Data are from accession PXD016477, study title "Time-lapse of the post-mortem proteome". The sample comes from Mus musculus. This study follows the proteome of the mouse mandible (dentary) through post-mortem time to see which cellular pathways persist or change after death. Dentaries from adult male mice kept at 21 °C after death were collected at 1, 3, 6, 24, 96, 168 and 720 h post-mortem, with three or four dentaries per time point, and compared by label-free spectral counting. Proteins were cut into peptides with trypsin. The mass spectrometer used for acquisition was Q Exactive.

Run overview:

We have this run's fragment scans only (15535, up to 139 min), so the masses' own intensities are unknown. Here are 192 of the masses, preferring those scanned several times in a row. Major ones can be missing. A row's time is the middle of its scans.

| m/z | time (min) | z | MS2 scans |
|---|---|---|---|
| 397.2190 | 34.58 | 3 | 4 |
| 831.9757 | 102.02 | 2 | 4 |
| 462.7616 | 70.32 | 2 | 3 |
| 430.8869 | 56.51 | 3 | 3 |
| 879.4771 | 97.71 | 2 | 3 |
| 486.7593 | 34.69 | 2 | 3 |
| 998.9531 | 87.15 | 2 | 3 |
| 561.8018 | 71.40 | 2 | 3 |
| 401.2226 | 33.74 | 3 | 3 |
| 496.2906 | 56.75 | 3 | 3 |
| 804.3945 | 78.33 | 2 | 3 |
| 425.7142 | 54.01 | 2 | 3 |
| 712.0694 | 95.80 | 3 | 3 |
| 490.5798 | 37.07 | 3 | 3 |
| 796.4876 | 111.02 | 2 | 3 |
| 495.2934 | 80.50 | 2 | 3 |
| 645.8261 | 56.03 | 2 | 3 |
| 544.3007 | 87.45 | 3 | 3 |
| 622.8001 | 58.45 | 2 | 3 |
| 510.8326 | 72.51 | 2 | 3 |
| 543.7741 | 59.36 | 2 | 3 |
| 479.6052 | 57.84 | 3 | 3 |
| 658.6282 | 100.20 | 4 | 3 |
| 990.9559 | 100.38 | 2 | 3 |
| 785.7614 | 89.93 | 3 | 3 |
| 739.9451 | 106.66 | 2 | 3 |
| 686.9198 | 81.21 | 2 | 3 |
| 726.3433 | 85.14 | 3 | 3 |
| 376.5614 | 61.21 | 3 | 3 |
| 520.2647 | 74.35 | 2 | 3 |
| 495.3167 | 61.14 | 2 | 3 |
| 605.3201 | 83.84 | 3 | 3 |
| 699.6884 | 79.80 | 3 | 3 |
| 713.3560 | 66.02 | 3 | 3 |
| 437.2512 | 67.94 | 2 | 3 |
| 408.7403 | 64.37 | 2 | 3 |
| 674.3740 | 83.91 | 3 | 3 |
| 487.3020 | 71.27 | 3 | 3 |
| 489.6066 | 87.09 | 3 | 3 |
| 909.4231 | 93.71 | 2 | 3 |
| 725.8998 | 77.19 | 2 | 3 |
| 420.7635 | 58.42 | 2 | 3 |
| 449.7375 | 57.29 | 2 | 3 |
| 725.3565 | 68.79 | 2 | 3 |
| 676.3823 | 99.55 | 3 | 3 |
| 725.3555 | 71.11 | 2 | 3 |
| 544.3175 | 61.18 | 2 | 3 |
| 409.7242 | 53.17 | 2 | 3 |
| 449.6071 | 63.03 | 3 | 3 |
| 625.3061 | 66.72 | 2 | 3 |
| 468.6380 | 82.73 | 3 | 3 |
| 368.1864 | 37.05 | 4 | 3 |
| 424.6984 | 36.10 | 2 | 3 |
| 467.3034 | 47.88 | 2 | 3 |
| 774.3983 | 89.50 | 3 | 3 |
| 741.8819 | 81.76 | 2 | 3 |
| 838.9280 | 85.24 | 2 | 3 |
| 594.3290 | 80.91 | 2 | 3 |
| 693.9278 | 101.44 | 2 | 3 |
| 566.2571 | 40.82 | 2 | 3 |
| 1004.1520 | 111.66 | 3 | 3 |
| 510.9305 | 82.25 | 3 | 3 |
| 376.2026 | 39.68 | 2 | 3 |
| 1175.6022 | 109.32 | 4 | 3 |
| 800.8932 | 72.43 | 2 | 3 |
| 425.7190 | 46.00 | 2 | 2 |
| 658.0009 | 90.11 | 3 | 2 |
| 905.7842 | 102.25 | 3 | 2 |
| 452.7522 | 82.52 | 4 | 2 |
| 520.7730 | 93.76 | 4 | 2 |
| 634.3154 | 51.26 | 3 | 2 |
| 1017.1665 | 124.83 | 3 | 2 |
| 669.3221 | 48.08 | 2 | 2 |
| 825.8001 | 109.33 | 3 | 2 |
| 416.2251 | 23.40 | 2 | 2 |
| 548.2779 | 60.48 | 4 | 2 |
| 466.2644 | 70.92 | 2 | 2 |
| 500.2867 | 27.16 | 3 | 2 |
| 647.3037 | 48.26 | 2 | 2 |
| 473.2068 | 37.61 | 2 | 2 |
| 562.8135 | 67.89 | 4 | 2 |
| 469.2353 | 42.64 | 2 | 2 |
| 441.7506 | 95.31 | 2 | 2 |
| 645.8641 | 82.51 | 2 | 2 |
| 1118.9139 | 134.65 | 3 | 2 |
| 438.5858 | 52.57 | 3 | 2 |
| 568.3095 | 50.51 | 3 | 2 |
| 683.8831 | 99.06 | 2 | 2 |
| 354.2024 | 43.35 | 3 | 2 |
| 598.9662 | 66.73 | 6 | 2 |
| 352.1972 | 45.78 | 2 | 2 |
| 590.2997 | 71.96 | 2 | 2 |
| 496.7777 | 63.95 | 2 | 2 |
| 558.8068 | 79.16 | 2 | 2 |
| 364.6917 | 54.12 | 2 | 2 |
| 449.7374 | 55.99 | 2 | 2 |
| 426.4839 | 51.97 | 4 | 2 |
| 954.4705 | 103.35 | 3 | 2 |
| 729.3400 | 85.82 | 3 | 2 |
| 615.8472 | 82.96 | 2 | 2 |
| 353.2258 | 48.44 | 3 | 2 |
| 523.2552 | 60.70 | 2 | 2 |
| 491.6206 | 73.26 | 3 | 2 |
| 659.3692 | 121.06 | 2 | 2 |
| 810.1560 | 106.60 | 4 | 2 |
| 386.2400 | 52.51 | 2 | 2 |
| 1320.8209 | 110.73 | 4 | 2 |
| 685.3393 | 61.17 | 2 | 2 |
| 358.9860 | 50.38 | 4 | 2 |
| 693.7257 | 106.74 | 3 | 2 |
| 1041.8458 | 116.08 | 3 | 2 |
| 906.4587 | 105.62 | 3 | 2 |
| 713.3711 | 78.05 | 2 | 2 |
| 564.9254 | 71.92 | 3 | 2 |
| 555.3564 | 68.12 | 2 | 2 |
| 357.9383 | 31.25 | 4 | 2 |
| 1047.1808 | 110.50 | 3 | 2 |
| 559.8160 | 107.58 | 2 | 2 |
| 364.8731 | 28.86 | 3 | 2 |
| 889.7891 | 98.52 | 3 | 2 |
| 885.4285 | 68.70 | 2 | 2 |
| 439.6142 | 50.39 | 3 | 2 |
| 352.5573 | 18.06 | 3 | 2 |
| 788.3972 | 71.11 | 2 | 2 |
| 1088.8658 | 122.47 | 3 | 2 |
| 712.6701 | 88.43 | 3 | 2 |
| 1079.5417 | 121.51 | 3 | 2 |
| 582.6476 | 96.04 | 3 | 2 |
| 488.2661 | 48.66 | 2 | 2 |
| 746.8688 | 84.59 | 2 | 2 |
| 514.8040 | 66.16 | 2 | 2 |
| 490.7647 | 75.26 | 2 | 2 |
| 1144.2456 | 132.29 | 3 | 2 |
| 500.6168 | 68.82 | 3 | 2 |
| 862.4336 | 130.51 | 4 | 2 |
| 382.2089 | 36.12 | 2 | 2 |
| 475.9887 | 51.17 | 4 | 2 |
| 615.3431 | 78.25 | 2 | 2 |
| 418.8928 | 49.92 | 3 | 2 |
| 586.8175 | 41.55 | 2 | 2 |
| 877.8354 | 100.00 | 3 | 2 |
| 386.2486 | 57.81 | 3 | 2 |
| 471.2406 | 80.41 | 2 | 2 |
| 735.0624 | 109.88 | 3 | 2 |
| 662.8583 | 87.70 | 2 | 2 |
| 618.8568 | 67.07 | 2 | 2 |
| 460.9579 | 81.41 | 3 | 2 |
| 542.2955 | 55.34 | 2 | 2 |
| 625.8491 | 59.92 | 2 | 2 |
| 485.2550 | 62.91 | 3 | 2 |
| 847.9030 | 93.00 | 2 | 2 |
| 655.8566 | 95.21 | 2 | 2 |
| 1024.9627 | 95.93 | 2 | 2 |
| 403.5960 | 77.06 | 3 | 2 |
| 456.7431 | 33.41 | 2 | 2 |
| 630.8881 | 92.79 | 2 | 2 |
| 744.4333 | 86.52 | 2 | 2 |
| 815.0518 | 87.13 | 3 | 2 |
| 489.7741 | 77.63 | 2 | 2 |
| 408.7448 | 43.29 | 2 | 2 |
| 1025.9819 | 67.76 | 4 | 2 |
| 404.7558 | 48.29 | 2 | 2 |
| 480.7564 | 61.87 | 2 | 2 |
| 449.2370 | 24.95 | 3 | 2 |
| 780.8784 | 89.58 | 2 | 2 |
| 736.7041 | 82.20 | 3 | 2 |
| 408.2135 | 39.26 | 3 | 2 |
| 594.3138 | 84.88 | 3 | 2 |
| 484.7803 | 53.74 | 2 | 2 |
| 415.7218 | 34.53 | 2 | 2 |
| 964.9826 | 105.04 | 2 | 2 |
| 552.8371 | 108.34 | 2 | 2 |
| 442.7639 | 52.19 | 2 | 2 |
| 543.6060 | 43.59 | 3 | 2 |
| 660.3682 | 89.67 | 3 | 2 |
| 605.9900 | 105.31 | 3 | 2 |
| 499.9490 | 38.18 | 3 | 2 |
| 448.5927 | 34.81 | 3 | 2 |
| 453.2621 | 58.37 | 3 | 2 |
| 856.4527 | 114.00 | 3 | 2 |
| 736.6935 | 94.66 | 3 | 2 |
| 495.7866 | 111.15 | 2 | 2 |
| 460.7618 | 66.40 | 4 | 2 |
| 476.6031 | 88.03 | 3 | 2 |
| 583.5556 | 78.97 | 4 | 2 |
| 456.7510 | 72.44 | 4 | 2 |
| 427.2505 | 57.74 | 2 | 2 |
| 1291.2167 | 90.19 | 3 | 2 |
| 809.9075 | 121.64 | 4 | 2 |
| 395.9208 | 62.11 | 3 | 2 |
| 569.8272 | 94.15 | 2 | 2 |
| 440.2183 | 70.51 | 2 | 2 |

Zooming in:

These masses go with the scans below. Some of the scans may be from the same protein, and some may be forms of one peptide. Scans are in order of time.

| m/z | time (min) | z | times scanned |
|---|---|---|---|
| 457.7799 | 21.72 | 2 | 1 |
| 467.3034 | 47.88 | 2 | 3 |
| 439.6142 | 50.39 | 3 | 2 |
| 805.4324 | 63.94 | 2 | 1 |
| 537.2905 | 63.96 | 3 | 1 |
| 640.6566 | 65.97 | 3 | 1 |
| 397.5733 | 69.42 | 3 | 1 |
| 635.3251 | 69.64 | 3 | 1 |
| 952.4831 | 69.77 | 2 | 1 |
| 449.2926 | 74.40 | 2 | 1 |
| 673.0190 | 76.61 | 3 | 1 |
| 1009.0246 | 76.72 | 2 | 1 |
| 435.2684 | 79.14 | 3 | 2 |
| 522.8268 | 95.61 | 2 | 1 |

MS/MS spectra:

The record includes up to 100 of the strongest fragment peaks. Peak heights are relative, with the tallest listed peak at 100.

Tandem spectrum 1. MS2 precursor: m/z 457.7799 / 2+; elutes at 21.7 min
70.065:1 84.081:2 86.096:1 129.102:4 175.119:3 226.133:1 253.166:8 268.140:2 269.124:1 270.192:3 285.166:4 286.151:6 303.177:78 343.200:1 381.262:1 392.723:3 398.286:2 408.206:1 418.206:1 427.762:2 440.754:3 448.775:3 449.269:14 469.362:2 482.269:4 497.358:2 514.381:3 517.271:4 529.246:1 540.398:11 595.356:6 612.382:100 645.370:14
Interpretation: IRKVDQR 0.99
Protein: Prolargin (Prelp, Q9JK53) (or a close relative)
Labelled peaks:
m/z 84.081: Imm-K-NH3
m/z 86.096: Imm-L/I
m/z 175.119: y1
m/z 253.166: b2-NH3
m/z 270.192: b2
m/z 285.166: y2-H2O
m/z 286.151: y2-NH3
m/z 303.177: y2
m/z 343.200: KVD internal
m/z 381.262: b3-NH3
m/z 392.723: y6-NH3++
m/z 398.286: b3
m/z 418.206: y3
m/z 448.775: precursor-H2O++
m/z 449.269: precursor-NH3++
m/z 469.362: a4
m/z 497.358: b4
m/z 517.271: y4
m/z 595.356: b5-NH3
m/z 612.382: b5
m/z 645.370: y5

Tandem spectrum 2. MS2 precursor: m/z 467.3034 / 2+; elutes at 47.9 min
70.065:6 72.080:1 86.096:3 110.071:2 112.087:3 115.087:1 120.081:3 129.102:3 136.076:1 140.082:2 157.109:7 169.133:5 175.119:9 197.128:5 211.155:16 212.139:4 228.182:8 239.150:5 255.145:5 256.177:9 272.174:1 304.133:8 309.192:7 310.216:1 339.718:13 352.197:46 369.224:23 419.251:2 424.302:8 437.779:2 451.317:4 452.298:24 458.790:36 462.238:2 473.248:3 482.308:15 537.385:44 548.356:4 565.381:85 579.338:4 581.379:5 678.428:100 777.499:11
Interpretation: RVPVIPPR 0.99
Protein: Prolargin (Prelp, Q9JK53)
Labelled peaks:
m/z 70.065: Imm-P
m/z 72.080: Imm-V
m/z 86.096: Imm-L/I
m/z 112.087: Imm-R-NH3
m/z 157.109: y1-H2O
m/z 169.133: VP-CO internal
m/z 175.119: y1
m/z 197.128: VP internal
m/z 228.182: a2
m/z 239.150: b2-NH3
m/z 255.145: y2-NH3
m/z 256.177: b2
m/z 272.174: y2
m/z 339.718: y6++
m/z 352.197: y3-NH3
m/z 369.224: y3
m/z 424.302: a4
m/z 452.298: b4
m/z 458.790: precursor-NH3++
m/z 482.308: y4
m/z 537.385: a5
m/z 548.356: b5-NH3
m/z 565.381: b5
m/z 581.379: y5
m/z 678.428: y6
m/z 777.499: y7

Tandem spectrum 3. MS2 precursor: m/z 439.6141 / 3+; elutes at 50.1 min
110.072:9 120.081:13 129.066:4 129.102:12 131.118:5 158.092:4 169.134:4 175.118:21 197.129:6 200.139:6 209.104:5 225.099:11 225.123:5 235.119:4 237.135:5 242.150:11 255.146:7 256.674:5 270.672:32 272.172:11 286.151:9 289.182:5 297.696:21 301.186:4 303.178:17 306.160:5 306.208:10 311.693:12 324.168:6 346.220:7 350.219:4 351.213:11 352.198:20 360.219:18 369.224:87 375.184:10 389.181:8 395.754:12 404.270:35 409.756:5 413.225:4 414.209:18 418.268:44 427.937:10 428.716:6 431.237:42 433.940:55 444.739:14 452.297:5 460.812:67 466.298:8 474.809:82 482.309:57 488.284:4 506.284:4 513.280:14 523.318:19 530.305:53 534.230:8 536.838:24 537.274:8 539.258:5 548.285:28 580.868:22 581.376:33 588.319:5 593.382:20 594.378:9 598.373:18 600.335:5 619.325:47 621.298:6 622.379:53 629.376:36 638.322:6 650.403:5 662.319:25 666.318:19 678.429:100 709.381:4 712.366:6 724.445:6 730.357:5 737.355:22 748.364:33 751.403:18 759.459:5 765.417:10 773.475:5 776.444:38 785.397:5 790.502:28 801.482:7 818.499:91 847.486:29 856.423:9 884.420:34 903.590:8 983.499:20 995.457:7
Relative to scan 2, this peptide measures about 383.23 Da heavier. The peaks in common include that scan's y1, y2, y3, y4, y5 and y6.
Interpretation: NLRRVPVIPPR 0.99
Protein: Prolargin (Prelp, Q9JK53)
Labelled peaks:
m/z 158.092: y1-NH3
m/z 169.134: VP-CO internal
m/z 175.118: y1
m/z 197.129: VP internal
m/z 200.139: a2
m/z 255.146: y2-NH3
m/z 270.672: b4++
m/z 272.172: y2
m/z 311.693: b5-NH3++
m/z 351.213: y3-H2O
m/z 352.198: y3-NH3
m/z 360.219: b6-NH3++
m/z 369.224: y3
m/z 409.756: b7-NH3++
m/z 418.268: b7++
m/z 433.940: precursor-NH3+++
m/z 452.297: RVPV internal
m/z 466.298: b8-NH3++
m/z 474.809: b8++
m/z 482.309: y4
m/z 536.838: y9-NH3++
m/z 581.376: y5
m/z 593.382: y10-NH3++
m/z 622.379: b5-NH3
m/z 678.429: y6
m/z 818.499: b7-NH3

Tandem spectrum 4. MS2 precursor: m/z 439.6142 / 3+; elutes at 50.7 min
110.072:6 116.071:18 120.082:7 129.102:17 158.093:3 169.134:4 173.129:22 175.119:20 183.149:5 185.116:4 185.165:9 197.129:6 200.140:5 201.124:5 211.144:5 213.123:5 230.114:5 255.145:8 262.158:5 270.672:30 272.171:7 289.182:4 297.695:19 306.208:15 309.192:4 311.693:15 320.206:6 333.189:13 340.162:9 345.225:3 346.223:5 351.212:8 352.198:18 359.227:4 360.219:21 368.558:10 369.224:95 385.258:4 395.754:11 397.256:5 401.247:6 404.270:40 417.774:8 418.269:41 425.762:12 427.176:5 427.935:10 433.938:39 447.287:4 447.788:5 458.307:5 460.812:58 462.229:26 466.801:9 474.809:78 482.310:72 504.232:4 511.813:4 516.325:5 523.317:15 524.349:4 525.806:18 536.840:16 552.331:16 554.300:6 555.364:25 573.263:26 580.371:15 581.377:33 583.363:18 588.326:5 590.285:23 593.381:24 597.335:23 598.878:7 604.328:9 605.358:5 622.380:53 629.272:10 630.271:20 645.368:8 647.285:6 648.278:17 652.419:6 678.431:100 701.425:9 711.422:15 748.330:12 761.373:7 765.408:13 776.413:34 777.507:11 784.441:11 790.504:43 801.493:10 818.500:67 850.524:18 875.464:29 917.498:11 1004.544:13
The same precursor as scan 3. Recurring here: that scan's b7++, b8++, y1, y2, y3, y4, y5 and y6.
Interpretation: NLRRVPVIPPR 0.99
Protein: Prolargin (Prelp, Q9JK53)
Labelled peaks:
m/z 158.093: y1-NH3
m/z 169.134: VP-CO internal
m/z 175.119: y1
m/z 183.149: IP-CO internal
m/z 185.116: y3++
m/z 197.129: VP internal
m/z 200.140: a2
m/z 211.144: IP internal
m/z 255.145: y2-NH3
m/z 262.158: b4-NH3++
m/z 270.672: b4++
m/z 272.171: y2
m/z 311.693: b5-NH3++
m/z 320.206: b5++
m/z 351.212: y3-H2O
m/z 352.198: y3-NH3
m/z 360.219: b6-NH3++
m/z 369.224: y3
m/z 418.269: b7++
m/z 433.938: precursor-NH3+++
m/z 474.809: b8++
m/z 482.310: y4
m/z 536.840: y9-NH3++
m/z 581.377: y5
m/z 593.381: y10-NH3++
m/z 622.380: b5-NH3
m/z 678.431: y6
m/z 818.500: b7-NH3

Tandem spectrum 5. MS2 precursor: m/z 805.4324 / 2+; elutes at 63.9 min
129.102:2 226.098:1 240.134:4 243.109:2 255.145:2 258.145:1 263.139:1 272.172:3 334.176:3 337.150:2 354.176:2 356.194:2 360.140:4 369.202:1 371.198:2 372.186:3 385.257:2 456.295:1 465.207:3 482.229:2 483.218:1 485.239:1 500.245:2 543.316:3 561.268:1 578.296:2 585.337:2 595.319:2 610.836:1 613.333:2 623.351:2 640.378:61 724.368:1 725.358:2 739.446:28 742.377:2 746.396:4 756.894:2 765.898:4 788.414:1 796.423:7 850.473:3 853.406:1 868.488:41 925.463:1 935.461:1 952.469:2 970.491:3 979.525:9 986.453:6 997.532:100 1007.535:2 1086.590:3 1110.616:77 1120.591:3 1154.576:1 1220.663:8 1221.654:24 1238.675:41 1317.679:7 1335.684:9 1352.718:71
Interpretation: EKNQLEEVPSALPR 0.99
Protein: Prolargin (Prelp, Q9JK53)
Labelled peaks:
m/z 240.134: b2-H2O
m/z 243.109: NQ internal
m/z 255.145: y2-NH3
m/z 258.145: b2
m/z 272.172: y2
m/z 354.176: b3-H2O
m/z 356.194: NQL internal
m/z 372.186: b3
m/z 385.257: y3
m/z 456.295: y4
m/z 483.218: b4-NH3
m/z 485.239: NQLE internal
m/z 500.245: b4
m/z 585.337: a5
m/z 595.319: b5-H2O
m/z 610.836: y11-H2O++
m/z 613.333: b5
m/z 623.351: y6-NH3
m/z 640.378: y6
m/z 724.368: b6-H2O
m/z 739.446: y7
m/z 742.377: b6
m/z 796.423: precursor-H2O++
m/z 850.473: y8-H2O
m/z 853.406: b7-H2O
m/z 868.488: y8
m/z 952.469: b8-H2O
m/z 970.491: b8
m/z 979.525: y9-H2O
m/z 997.532: y9
m/z 1110.616: y10
m/z 1154.576: b10
m/z 1220.663: y11-H2O
m/z 1221.654: y11-NH3
m/z 1238.675: y11
m/z 1335.684: y12-NH3
m/z 1352.718: y12

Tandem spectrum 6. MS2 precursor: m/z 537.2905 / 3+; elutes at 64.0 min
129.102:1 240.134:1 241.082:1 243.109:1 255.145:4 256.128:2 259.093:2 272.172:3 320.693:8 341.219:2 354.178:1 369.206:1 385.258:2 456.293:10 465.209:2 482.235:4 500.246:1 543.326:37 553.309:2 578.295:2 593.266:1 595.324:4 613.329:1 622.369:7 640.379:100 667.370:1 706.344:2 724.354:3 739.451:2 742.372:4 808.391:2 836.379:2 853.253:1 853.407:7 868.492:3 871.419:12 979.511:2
The same neutral mass as scan 5, in a different charge state and at about the same time. Shared peaks include that scan's b5, b6, y2, y3, y4, y6, y7 and y8.
Interpretation: EKNQLEEVPSALPR 0.99
Protein: Prolargin (Prelp, Q9JK53)
Labelled peaks:
m/z 240.134: b2-H2O
m/z 241.082: EE-H2O internal
m/z 243.109: NQ internal
m/z 255.145: y2-NH3
m/z 256.128: PSA internal
m/z 259.093: EE internal
m/z 272.172: y2
m/z 320.693: y6++
m/z 354.178: b3-H2O
m/z 385.258: y3
m/z 456.293: y4
m/z 482.235: b4-H2O
m/z 500.246: b4
m/z 543.326: y5
m/z 595.324: b5-H2O
m/z 613.329: b5
m/z 622.369: y6-H2O
m/z 640.379: y6
m/z 724.354: b6-H2O
m/z 739.451: y7
m/z 742.372: b6
m/z 853.407: b7-H2O
m/z 868.492: y8
m/z 871.419: b7
m/z 979.511: y9-H2O

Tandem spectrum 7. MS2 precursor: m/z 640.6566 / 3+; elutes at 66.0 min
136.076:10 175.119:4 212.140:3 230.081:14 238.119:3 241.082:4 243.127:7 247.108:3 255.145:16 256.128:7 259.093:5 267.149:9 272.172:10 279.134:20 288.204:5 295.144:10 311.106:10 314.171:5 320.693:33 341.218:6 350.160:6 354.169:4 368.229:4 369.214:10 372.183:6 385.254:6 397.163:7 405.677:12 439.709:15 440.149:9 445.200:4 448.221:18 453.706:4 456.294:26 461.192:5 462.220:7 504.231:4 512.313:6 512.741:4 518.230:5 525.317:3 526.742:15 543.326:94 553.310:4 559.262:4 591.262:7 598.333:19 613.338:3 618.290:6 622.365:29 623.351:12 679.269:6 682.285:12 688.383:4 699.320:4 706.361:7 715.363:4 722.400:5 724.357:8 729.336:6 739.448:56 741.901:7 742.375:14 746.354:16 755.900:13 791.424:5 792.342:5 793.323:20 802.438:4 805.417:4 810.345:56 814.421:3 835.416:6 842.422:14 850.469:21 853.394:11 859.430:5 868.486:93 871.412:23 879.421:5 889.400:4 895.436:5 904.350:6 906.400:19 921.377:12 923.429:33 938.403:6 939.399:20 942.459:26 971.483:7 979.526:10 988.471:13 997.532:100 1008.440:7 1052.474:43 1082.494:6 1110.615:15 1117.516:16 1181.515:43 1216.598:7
Compared with scan 5, this peptide measures about 310.10 Da heavier. Shared peaks include that scan's y2, y3, y4, y7, y8, y9 and y10. Moved by the same mass: that scan's b3 to 682.285 (b5 here), b4 to 810.345 (b6 here), b5 to 923.429 (b7 here), b6 to 1052.474 (b8 here).
Interpretation: YM[+15.9949]EKNQLEEVPSALPR 0.99
Protein: Prolargin (Prelp, Q9JK53)
Labelled peaks:
m/z 136.076: Imm-Y
m/z 175.119: y1
m/z 238.119: PSA-H2O internal
m/z 241.082: EE-H2O internal
m/z 247.108: b2-CH4SO
m/z 255.145: y2-NH3
m/z 256.128: PSA internal
m/z 259.093: EE internal
m/z 272.172: y2
m/z 311.106: b2
m/z 320.693: y6++
m/z 368.229: y3-NH3
m/z 369.214: PSAL internal
m/z 385.254: y3
m/z 397.163: b6-NH3++
m/z 405.677: b6++
m/z 440.149: b3
m/z 453.706: b7-NH3++
m/z 456.294: y4
m/z 462.220: b7++
m/z 518.230: b8-NH3++
m/z 525.317: y5-H2O
m/z 526.742: b8++
m/z 543.326: y5
m/z 591.262: b9++
m/z 618.290: b5-CH4SO
m/z 622.365: y6-H2O
m/z 623.351: y6-NH3
m/z 682.285: b5
m/z 739.448: y7
m/z 792.342: b6-H2O
m/z 793.323: b6-NH3
m/z 810.345: b6
m/z 859.430: b7-CH4SO
m/z 868.486: y8
m/z 895.436: a7
m/z 906.400: b7-NH3
m/z 923.429: b7
m/z 979.526: y9-H2O
m/z 988.471: b8-CH4SO
m/z 997.532: y9
m/z 1052.474: b8
m/z 1110.615: y10
m/z 1117.516: b9-CH4SO
m/z 1181.515: b9

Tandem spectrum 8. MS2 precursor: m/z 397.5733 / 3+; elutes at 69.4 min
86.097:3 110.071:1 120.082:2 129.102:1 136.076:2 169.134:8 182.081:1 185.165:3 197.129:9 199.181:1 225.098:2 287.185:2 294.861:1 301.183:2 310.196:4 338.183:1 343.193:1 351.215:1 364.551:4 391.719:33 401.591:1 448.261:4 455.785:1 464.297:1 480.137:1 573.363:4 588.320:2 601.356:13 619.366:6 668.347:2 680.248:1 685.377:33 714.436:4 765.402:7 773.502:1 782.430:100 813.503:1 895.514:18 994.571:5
Interpretation: VPVIPPRIHY 0.99
Protein: Prolargin (Prelp, Q9JK53)
Labelled peaks:
m/z 86.097: Imm-L/I
m/z 110.071: Imm-H
m/z 136.076: Imm-Y
m/z 169.134: a2
m/z 182.081: y1
m/z 197.129: b2
m/z 343.193: y5++
m/z 351.215: PPR internal
m/z 364.551: y9+++
m/z 391.719: y6++
m/z 448.261: y7++
m/z 464.297: IPPR internal
m/z 588.320: y4
m/z 601.356: PPRIH internal
m/z 668.347: y5-NH3
m/z 685.377: y5
m/z 765.402: y6-NH3
m/z 782.430: y6
m/z 895.514: y7

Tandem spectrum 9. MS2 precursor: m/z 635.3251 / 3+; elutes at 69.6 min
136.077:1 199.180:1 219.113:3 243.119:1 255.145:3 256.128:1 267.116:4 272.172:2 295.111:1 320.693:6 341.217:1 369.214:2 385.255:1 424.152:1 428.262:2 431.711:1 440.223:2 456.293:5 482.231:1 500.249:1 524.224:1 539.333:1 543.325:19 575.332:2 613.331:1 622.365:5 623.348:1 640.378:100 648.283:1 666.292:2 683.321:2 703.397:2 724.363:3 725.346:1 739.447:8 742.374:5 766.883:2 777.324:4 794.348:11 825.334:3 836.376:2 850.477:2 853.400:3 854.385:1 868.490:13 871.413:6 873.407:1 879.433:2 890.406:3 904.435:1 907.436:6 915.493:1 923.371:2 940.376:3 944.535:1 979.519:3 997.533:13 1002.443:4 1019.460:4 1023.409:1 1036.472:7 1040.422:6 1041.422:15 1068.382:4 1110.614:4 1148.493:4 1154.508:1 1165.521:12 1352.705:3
Compared with scan 7, this peptide measures about 15.99 Da lighter. Recurring here: that scan's y3, y4, y5, y6++, y7, y8, y9 and y10. Shifted by that mass: that scan's b2 to 295.111, b3 to 424.152, b5 to 666.292, b6 to 794.348, b7 to 907.436.
Interpretation: YMEKNQLEEVPSALPR 0.99
Protein: Prolargin (Prelp, Q9JK53)
Labelled peaks:
m/z 136.077: Imm-Y
m/z 255.145: y2-NH3
m/z 256.128: PSA internal
m/z 267.116: a2
m/z 272.172: y2
m/z 295.111: b2
m/z 320.693: y6++
m/z 369.214: PSAL internal
m/z 385.255: y3
m/z 424.152: b3
m/z 456.293: y4
m/z 500.249: EKNQ internal
m/z 543.325: y5
m/z 622.365: y6-H2O
m/z 623.348: y6-NH3
m/z 640.378: y6
m/z 648.283: b5-H2O
m/z 666.292: b5
m/z 739.447: y7
m/z 777.324: b6-NH3
m/z 794.348: b6
m/z 850.477: y8-H2O
m/z 868.490: y8
m/z 879.433: a7
m/z 890.406: b7-NH3
m/z 907.436: b7
m/z 979.519: y9-H2O
m/z 997.533: y9
m/z 1019.460: b8-NH3
m/z 1036.472: b8
m/z 1110.614: y10
m/z 1148.493: b9-NH3
m/z 1165.521: b9
m/z 1352.705: y12

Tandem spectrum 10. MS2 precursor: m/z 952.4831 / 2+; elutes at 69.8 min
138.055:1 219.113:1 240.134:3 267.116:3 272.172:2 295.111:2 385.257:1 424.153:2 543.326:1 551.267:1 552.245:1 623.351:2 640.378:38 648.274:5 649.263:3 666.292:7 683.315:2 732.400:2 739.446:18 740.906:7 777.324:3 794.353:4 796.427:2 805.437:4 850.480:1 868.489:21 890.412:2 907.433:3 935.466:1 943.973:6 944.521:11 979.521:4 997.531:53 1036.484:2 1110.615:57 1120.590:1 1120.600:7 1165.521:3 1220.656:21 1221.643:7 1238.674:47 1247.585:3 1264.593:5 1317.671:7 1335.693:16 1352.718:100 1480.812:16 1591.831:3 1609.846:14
The same neutral mass as scan 9, in a different charge state and at about the same time. Recurring here: scan 9's y3, y5, y6, y7, y8, y9, y10 and y12.
Interpretation: YMEKNQLEEVPSALPR 0.99
Protein: Prolargin (Prelp, Q9JK53)
Labelled peaks:
m/z 267.116: a2
m/z 272.172: y2
m/z 295.111: b2
m/z 385.257: y3
m/z 424.153: b3
m/z 543.326: y5
m/z 552.245: b4
m/z 623.351: y6-NH3
m/z 640.378: y6
m/z 649.263: b5-NH3
m/z 666.292: b5
m/z 732.400: y13-NH3++
m/z 739.446: y7
m/z 740.906: y13++
m/z 777.324: b6-NH3
m/z 794.353: b6
m/z 796.427: y14-H2O++
m/z 805.437: y14++
m/z 850.480: y8-H2O
m/z 868.489: y8
m/z 890.412: b7-NH3
m/z 907.433: b7
m/z 943.973: precursor-NH3++
m/z 979.521: y9-H2O
m/z 997.531: y9
m/z 1036.484: b8
m/z 1110.615: y10
m/z 1165.521: b9
m/z 1220.656: y11-H2O
m/z 1221.643: y11-NH3
m/z 1238.674: y11
m/z 1264.593: b10
m/z 1335.693: y12-NH3
m/z 1352.718: y12
m/z 1480.812: y13
m/z 1591.831: y14-H2O
m/z 1609.846: y14

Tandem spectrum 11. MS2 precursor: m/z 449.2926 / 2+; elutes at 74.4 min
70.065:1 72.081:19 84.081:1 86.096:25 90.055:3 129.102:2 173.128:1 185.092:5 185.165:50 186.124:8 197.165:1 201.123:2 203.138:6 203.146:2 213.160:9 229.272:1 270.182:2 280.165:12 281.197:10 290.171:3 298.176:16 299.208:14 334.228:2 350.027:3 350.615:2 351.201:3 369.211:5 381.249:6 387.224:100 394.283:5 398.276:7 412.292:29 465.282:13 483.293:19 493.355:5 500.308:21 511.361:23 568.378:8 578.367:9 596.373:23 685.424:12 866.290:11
Interpretation: VLGKLPSLA 0.99
Protein: Prolargin (Prelp, Q9JK53)
Labelled peaks:
m/z 70.065: Imm-P
m/z 72.081: Imm-V
m/z 84.081: Imm-K-NH3
m/z 86.096: Imm-L/I
m/z 90.055: y1
m/z 173.128: SL-CO internal
m/z 185.092: PS internal
m/z 185.165: a2
m/z 186.124: GK internal
m/z 201.123: SL internal
m/z 203.138: y2
m/z 213.160: b2
m/z 270.182: b3
m/z 280.165: LPS-H2O internal
m/z 290.171: y3
m/z 298.176: LPS internal
m/z 299.208: LGK internal
m/z 369.211: y4-H2O
m/z 381.249: b4-NH3
m/z 387.224: y4
m/z 398.276: b4
m/z 412.292: LGKL internal
m/z 493.355: b5-H2O
m/z 500.308: y5
m/z 511.361: b5
m/z 685.424: y7

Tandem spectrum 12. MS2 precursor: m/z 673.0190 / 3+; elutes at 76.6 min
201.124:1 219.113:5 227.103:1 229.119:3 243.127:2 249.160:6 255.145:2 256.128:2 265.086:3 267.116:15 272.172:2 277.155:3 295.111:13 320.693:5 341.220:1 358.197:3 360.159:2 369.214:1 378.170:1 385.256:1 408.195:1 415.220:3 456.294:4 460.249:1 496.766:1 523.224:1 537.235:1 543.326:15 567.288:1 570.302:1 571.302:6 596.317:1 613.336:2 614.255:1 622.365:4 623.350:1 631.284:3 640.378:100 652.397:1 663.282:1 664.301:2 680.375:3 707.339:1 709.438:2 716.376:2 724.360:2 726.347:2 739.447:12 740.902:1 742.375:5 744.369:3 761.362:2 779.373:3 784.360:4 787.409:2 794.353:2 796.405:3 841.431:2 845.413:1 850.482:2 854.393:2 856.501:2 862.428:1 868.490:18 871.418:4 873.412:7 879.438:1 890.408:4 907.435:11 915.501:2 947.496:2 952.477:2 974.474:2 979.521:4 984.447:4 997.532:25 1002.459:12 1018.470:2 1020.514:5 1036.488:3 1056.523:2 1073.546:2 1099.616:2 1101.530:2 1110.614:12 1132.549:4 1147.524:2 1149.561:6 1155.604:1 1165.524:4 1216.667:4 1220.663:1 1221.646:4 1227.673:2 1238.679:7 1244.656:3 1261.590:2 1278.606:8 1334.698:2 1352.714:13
Compared with scan 9, this peptide measures about 113.08 Da heavier. Shared peaks include that scan's y5, y6, y6++, y7, y8, y9, y10 and y12. Shifted by that mass: scan 9's b2 to 408.195 (b3 here), b3 to 537.235 (b4 here), b5 to 779.373 (b6 here), b6 to 907.435 (b7 here), b7 to 1020.514 (b8 here).
Interpretation: LYMEKNQLEEVPSALPR 0.99
Protein: Prolargin (Prelp, Q9JK53)
Labelled peaks:
m/z 201.124: EV-CO internal
m/z 229.119: EV internal
m/z 249.160: a2
m/z 255.145: y2-NH3
m/z 256.128: PSA internal
m/z 267.116: YM-CO internal
m/z 272.172: y2
m/z 277.155: b2
m/z 295.111: YM internal
m/z 320.693: y6++
m/z 369.214: PSAL internal
m/z 385.256: y3
m/z 408.195: b3
m/z 456.294: y4
m/z 537.235: b4
m/z 543.326: y5
m/z 622.365: y6-H2O
m/z 623.350: y6-NH3
m/z 640.378: y6
m/z 739.447: y7
m/z 761.362: b6-H2O
m/z 779.373: b6
m/z 850.482: y8-H2O
m/z 868.490: y8
m/z 879.438: a7
m/z 890.408: b7-NH3
m/z 907.435: b7
m/z 952.477: y16++
m/z 979.521: y9-H2O
m/z 997.532: y9
m/z 1020.514: b8
m/z 1110.614: y10
m/z 1149.561: b9
m/z 1220.663: y11-H2O
m/z 1221.646: y11-NH3
m/z 1238.679: y11
m/z 1278.606: b10
m/z 1334.698: y12-H2O
m/z 1352.714: y12

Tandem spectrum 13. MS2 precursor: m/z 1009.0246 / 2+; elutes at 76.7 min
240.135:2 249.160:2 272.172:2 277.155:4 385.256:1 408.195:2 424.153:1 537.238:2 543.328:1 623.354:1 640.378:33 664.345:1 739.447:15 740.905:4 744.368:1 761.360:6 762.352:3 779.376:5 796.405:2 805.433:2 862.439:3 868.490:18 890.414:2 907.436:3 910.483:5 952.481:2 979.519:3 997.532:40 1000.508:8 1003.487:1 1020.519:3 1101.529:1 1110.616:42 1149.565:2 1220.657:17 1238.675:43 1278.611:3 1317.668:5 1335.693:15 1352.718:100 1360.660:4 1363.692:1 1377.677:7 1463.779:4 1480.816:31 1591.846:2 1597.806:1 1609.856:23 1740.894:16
Same neutral mass as scan 12, at another charge and at about the same time. Shared peaks include that scan's y6, y7, y8, y9, y10, y11, y12 and y16++.
Interpretation: LYMEKNQLEEVPSALPR 0.99
Protein: Prolargin (Prelp, Q9JK53)
Labelled peaks:
m/z 249.160: a2
m/z 272.172: y2
m/z 277.155: b2
m/z 385.256: y3
m/z 408.195: b3
m/z 424.153: YME internal
m/z 537.238: b4
m/z 543.328: y5
m/z 623.354: y6-NH3
m/z 640.378: y6
m/z 739.447: y7
m/z 740.905: y13++
m/z 761.360: b6-H2O
m/z 762.352: b6-NH3
m/z 779.376: b6
m/z 805.433: y14++
m/z 862.439: y15-NH3++
m/z 868.490: y8
m/z 890.414: b7-NH3
m/z 907.436: b7
m/z 952.481: y16++
m/z 979.519: y9-H2O
m/z 997.532: y9
m/z 1000.508: precursor-NH3++
m/z 1003.487: b8-NH3
m/z 1020.519: b8
m/z 1110.616: y10
m/z 1149.565: b9
m/z 1220.657: y11-H2O
m/z 1238.675: y11
m/z 1278.611: b10
m/z 1335.693: y12-NH3
m/z 1352.718: y12
m/z 1377.677: b11
m/z 1463.779: y13-NH3
m/z 1480.816: y13
m/z 1591.846: y14-H2O
m/z 1609.856: y14
m/z 1740.894: y15

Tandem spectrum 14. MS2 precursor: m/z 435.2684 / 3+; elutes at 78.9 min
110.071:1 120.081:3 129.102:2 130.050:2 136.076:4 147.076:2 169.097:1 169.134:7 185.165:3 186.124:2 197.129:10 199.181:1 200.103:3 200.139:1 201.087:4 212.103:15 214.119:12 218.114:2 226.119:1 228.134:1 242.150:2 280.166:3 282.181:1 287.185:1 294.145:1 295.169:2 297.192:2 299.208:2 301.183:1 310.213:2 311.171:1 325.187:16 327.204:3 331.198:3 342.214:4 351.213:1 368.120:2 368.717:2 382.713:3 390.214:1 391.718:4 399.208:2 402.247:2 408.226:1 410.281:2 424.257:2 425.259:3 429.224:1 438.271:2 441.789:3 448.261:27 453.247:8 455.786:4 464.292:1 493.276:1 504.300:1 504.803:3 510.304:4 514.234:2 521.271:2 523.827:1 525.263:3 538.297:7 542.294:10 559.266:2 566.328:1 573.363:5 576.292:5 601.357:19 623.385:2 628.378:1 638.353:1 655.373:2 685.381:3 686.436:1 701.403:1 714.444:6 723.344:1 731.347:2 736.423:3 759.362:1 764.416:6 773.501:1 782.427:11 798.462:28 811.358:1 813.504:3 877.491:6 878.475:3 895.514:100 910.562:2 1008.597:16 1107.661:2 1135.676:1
Against scan 8, this peptide measures about 113.09 Da heavier. Shared peaks include scan 8's b2. Moved by the same mass, divided by the ion's charge: scan 8's y1 to 295.169 (y2 here), y4 to 701.403 (y5 here), y5 to 798.462 (y6 here), y6 to 895.514 (y7 here), y6++ to 448.261 (y7++ here).
Interpretation: VPVIPPRIHYL 0.99
Protein: Prolargin (Prelp, Q9JK53)
Labelled peaks:
m/z 110.071: Imm-H
m/z 136.076: Imm-Y
m/z 169.134: a2
m/z 197.129: b2
m/z 295.169: y2
m/z 310.213: PVI internal
m/z 351.213: PPR internal
m/z 402.247: y10+++
m/z 448.261: y7++
m/z 504.300: PRIH internal
m/z 504.803: y8++
m/z 601.357: PPRIH internal
m/z 701.403: y5
m/z 764.416: PPRIHY internal
m/z 798.462: y6
m/z 895.514: y7
m/z 1008.597: y8
m/z 1107.661: y9

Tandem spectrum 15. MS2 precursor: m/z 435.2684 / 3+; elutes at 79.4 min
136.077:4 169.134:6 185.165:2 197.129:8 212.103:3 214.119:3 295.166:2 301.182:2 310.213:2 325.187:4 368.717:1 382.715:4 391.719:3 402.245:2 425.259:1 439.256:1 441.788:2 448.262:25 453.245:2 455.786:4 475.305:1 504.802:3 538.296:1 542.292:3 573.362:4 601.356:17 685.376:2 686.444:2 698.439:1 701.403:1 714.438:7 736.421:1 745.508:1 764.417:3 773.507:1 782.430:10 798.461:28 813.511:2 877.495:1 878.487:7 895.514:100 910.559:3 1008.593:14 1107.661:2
Same precursor as scan 14. Recurring here: that scan's y5, y6, y7, y7++, y8, y8++, y9 and y10+++.
Interpretation: VPVIPPRIHYL 0.99
Protein: Prolargin (Prelp, Q9JK53)
Labelled peaks:
m/z 136.077: Imm-Y
m/z 169.134: a2
m/z 197.129: b2
m/z 295.166: y2
m/z 310.213: PVI internal
m/z 402.245: y10+++
m/z 448.262: y7++
m/z 504.802: y8++
m/z 601.356: PPRIH internal
m/z 701.403: y5
m/z 764.417: PPRIHY internal
m/z 798.461: y6
m/z 878.487: y7-NH3
m/z 895.514: y7
m/z 1008.593: y8
m/z 1107.661: y9

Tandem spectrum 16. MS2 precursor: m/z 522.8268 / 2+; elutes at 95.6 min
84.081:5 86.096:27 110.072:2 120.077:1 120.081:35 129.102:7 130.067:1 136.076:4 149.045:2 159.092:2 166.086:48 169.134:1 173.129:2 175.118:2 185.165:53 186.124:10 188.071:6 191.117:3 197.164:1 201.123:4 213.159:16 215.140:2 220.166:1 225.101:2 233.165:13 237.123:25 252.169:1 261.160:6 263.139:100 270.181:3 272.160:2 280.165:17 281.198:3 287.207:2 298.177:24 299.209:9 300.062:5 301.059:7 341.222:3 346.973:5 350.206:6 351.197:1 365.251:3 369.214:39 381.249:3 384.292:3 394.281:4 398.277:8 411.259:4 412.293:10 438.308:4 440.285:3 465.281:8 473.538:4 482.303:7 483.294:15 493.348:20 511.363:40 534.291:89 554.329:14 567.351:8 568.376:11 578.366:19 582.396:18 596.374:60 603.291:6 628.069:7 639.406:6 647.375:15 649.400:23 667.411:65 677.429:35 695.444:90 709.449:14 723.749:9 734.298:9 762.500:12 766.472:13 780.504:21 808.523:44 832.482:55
Against scan 11, this peptide measures about 147.07 Da heavier. Recurring here: scan 11's b2, b3, b4 and b5. Shifted by that mass: that scan's y1 to 237.123 (y2 here), y2 to 350.206 (y3 here), y4 to 534.291 (y5 here), y5 to 647.375 (y6 here), y7 to 832.482 (y8 here).
Interpretation: VLGKLPSLAF 0.99
Protein: Prolargin (Prelp, Q9JK53)
Labelled peaks:
m/z 84.081: Imm-K-NH3
m/z 86.096: Imm-L/I
m/z 120.081: Imm-F
m/z 166.086: y1
m/z 173.129: SL-CO internal
m/z 185.165: a2
m/z 186.124: GK internal
m/z 201.123: SL internal
m/z 213.159: b2
m/z 237.123: y2
m/z 252.169: b3-H2O
m/z 270.181: b3
m/z 272.160: SLA internal
m/z 280.165: LPS-H2O internal
m/z 298.177: LPS internal
m/z 299.209: LGK internal
m/z 350.206: y3
m/z 369.214: PSLA internal
m/z 381.249: b4-NH3
m/z 398.277: b4
m/z 411.259: LPSL internal
m/z 412.293: LGKL internal
m/z 440.285: b9++
m/z 493.348: b5-H2O
m/z 511.363: b5
m/z 534.291: y5
m/z 647.375: y6
m/z 677.429: b7-H2O
m/z 695.444: b7
m/z 808.523: b8
m/z 832.482: y8

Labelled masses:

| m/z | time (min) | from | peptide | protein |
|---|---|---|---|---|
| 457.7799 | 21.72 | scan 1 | IRKVDQR | Prelp (or a close relative) |
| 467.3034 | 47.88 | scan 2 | RVPVIPPR | Prelp |
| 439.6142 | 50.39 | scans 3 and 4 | NLRRVPVIPPR | Prelp |
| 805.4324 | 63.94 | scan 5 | EKNQLEEVPSALPR | Prelp |
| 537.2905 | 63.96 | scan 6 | EKNQLEEVPSALPR | Prelp |
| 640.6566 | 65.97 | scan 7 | YM[+15.9949]EKNQLEEVPSALPR | Prelp |
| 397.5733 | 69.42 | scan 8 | VPVIPPRIHY | Prelp |
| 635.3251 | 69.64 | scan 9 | YMEKNQLEEVPSALPR | Prelp |
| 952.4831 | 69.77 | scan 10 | YMEKNQLEEVPSALPR | Prelp |
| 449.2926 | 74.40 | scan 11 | VLGKLPSLA | Prelp |
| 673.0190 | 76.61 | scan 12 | LYMEKNQLEEVPSALPR | Prelp |
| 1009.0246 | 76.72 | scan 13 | LYMEKNQLEEVPSALPR | Prelp |
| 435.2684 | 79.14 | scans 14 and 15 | VPVIPPRIHYL | Prelp |
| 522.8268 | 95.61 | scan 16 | VLGKLPSLAF | Prelp |

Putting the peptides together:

- Scans 1, 2, 3, 4, 5, 6, 7, 8, 9, 10, 11, 12, 13, 14, 15 and 16: 10 peptides of Prolargin (Prelp, Q9JK53). These scans cover residues 89-103 and 134-167 of its 378 residues. 1 of the peptides could also come from a close relative.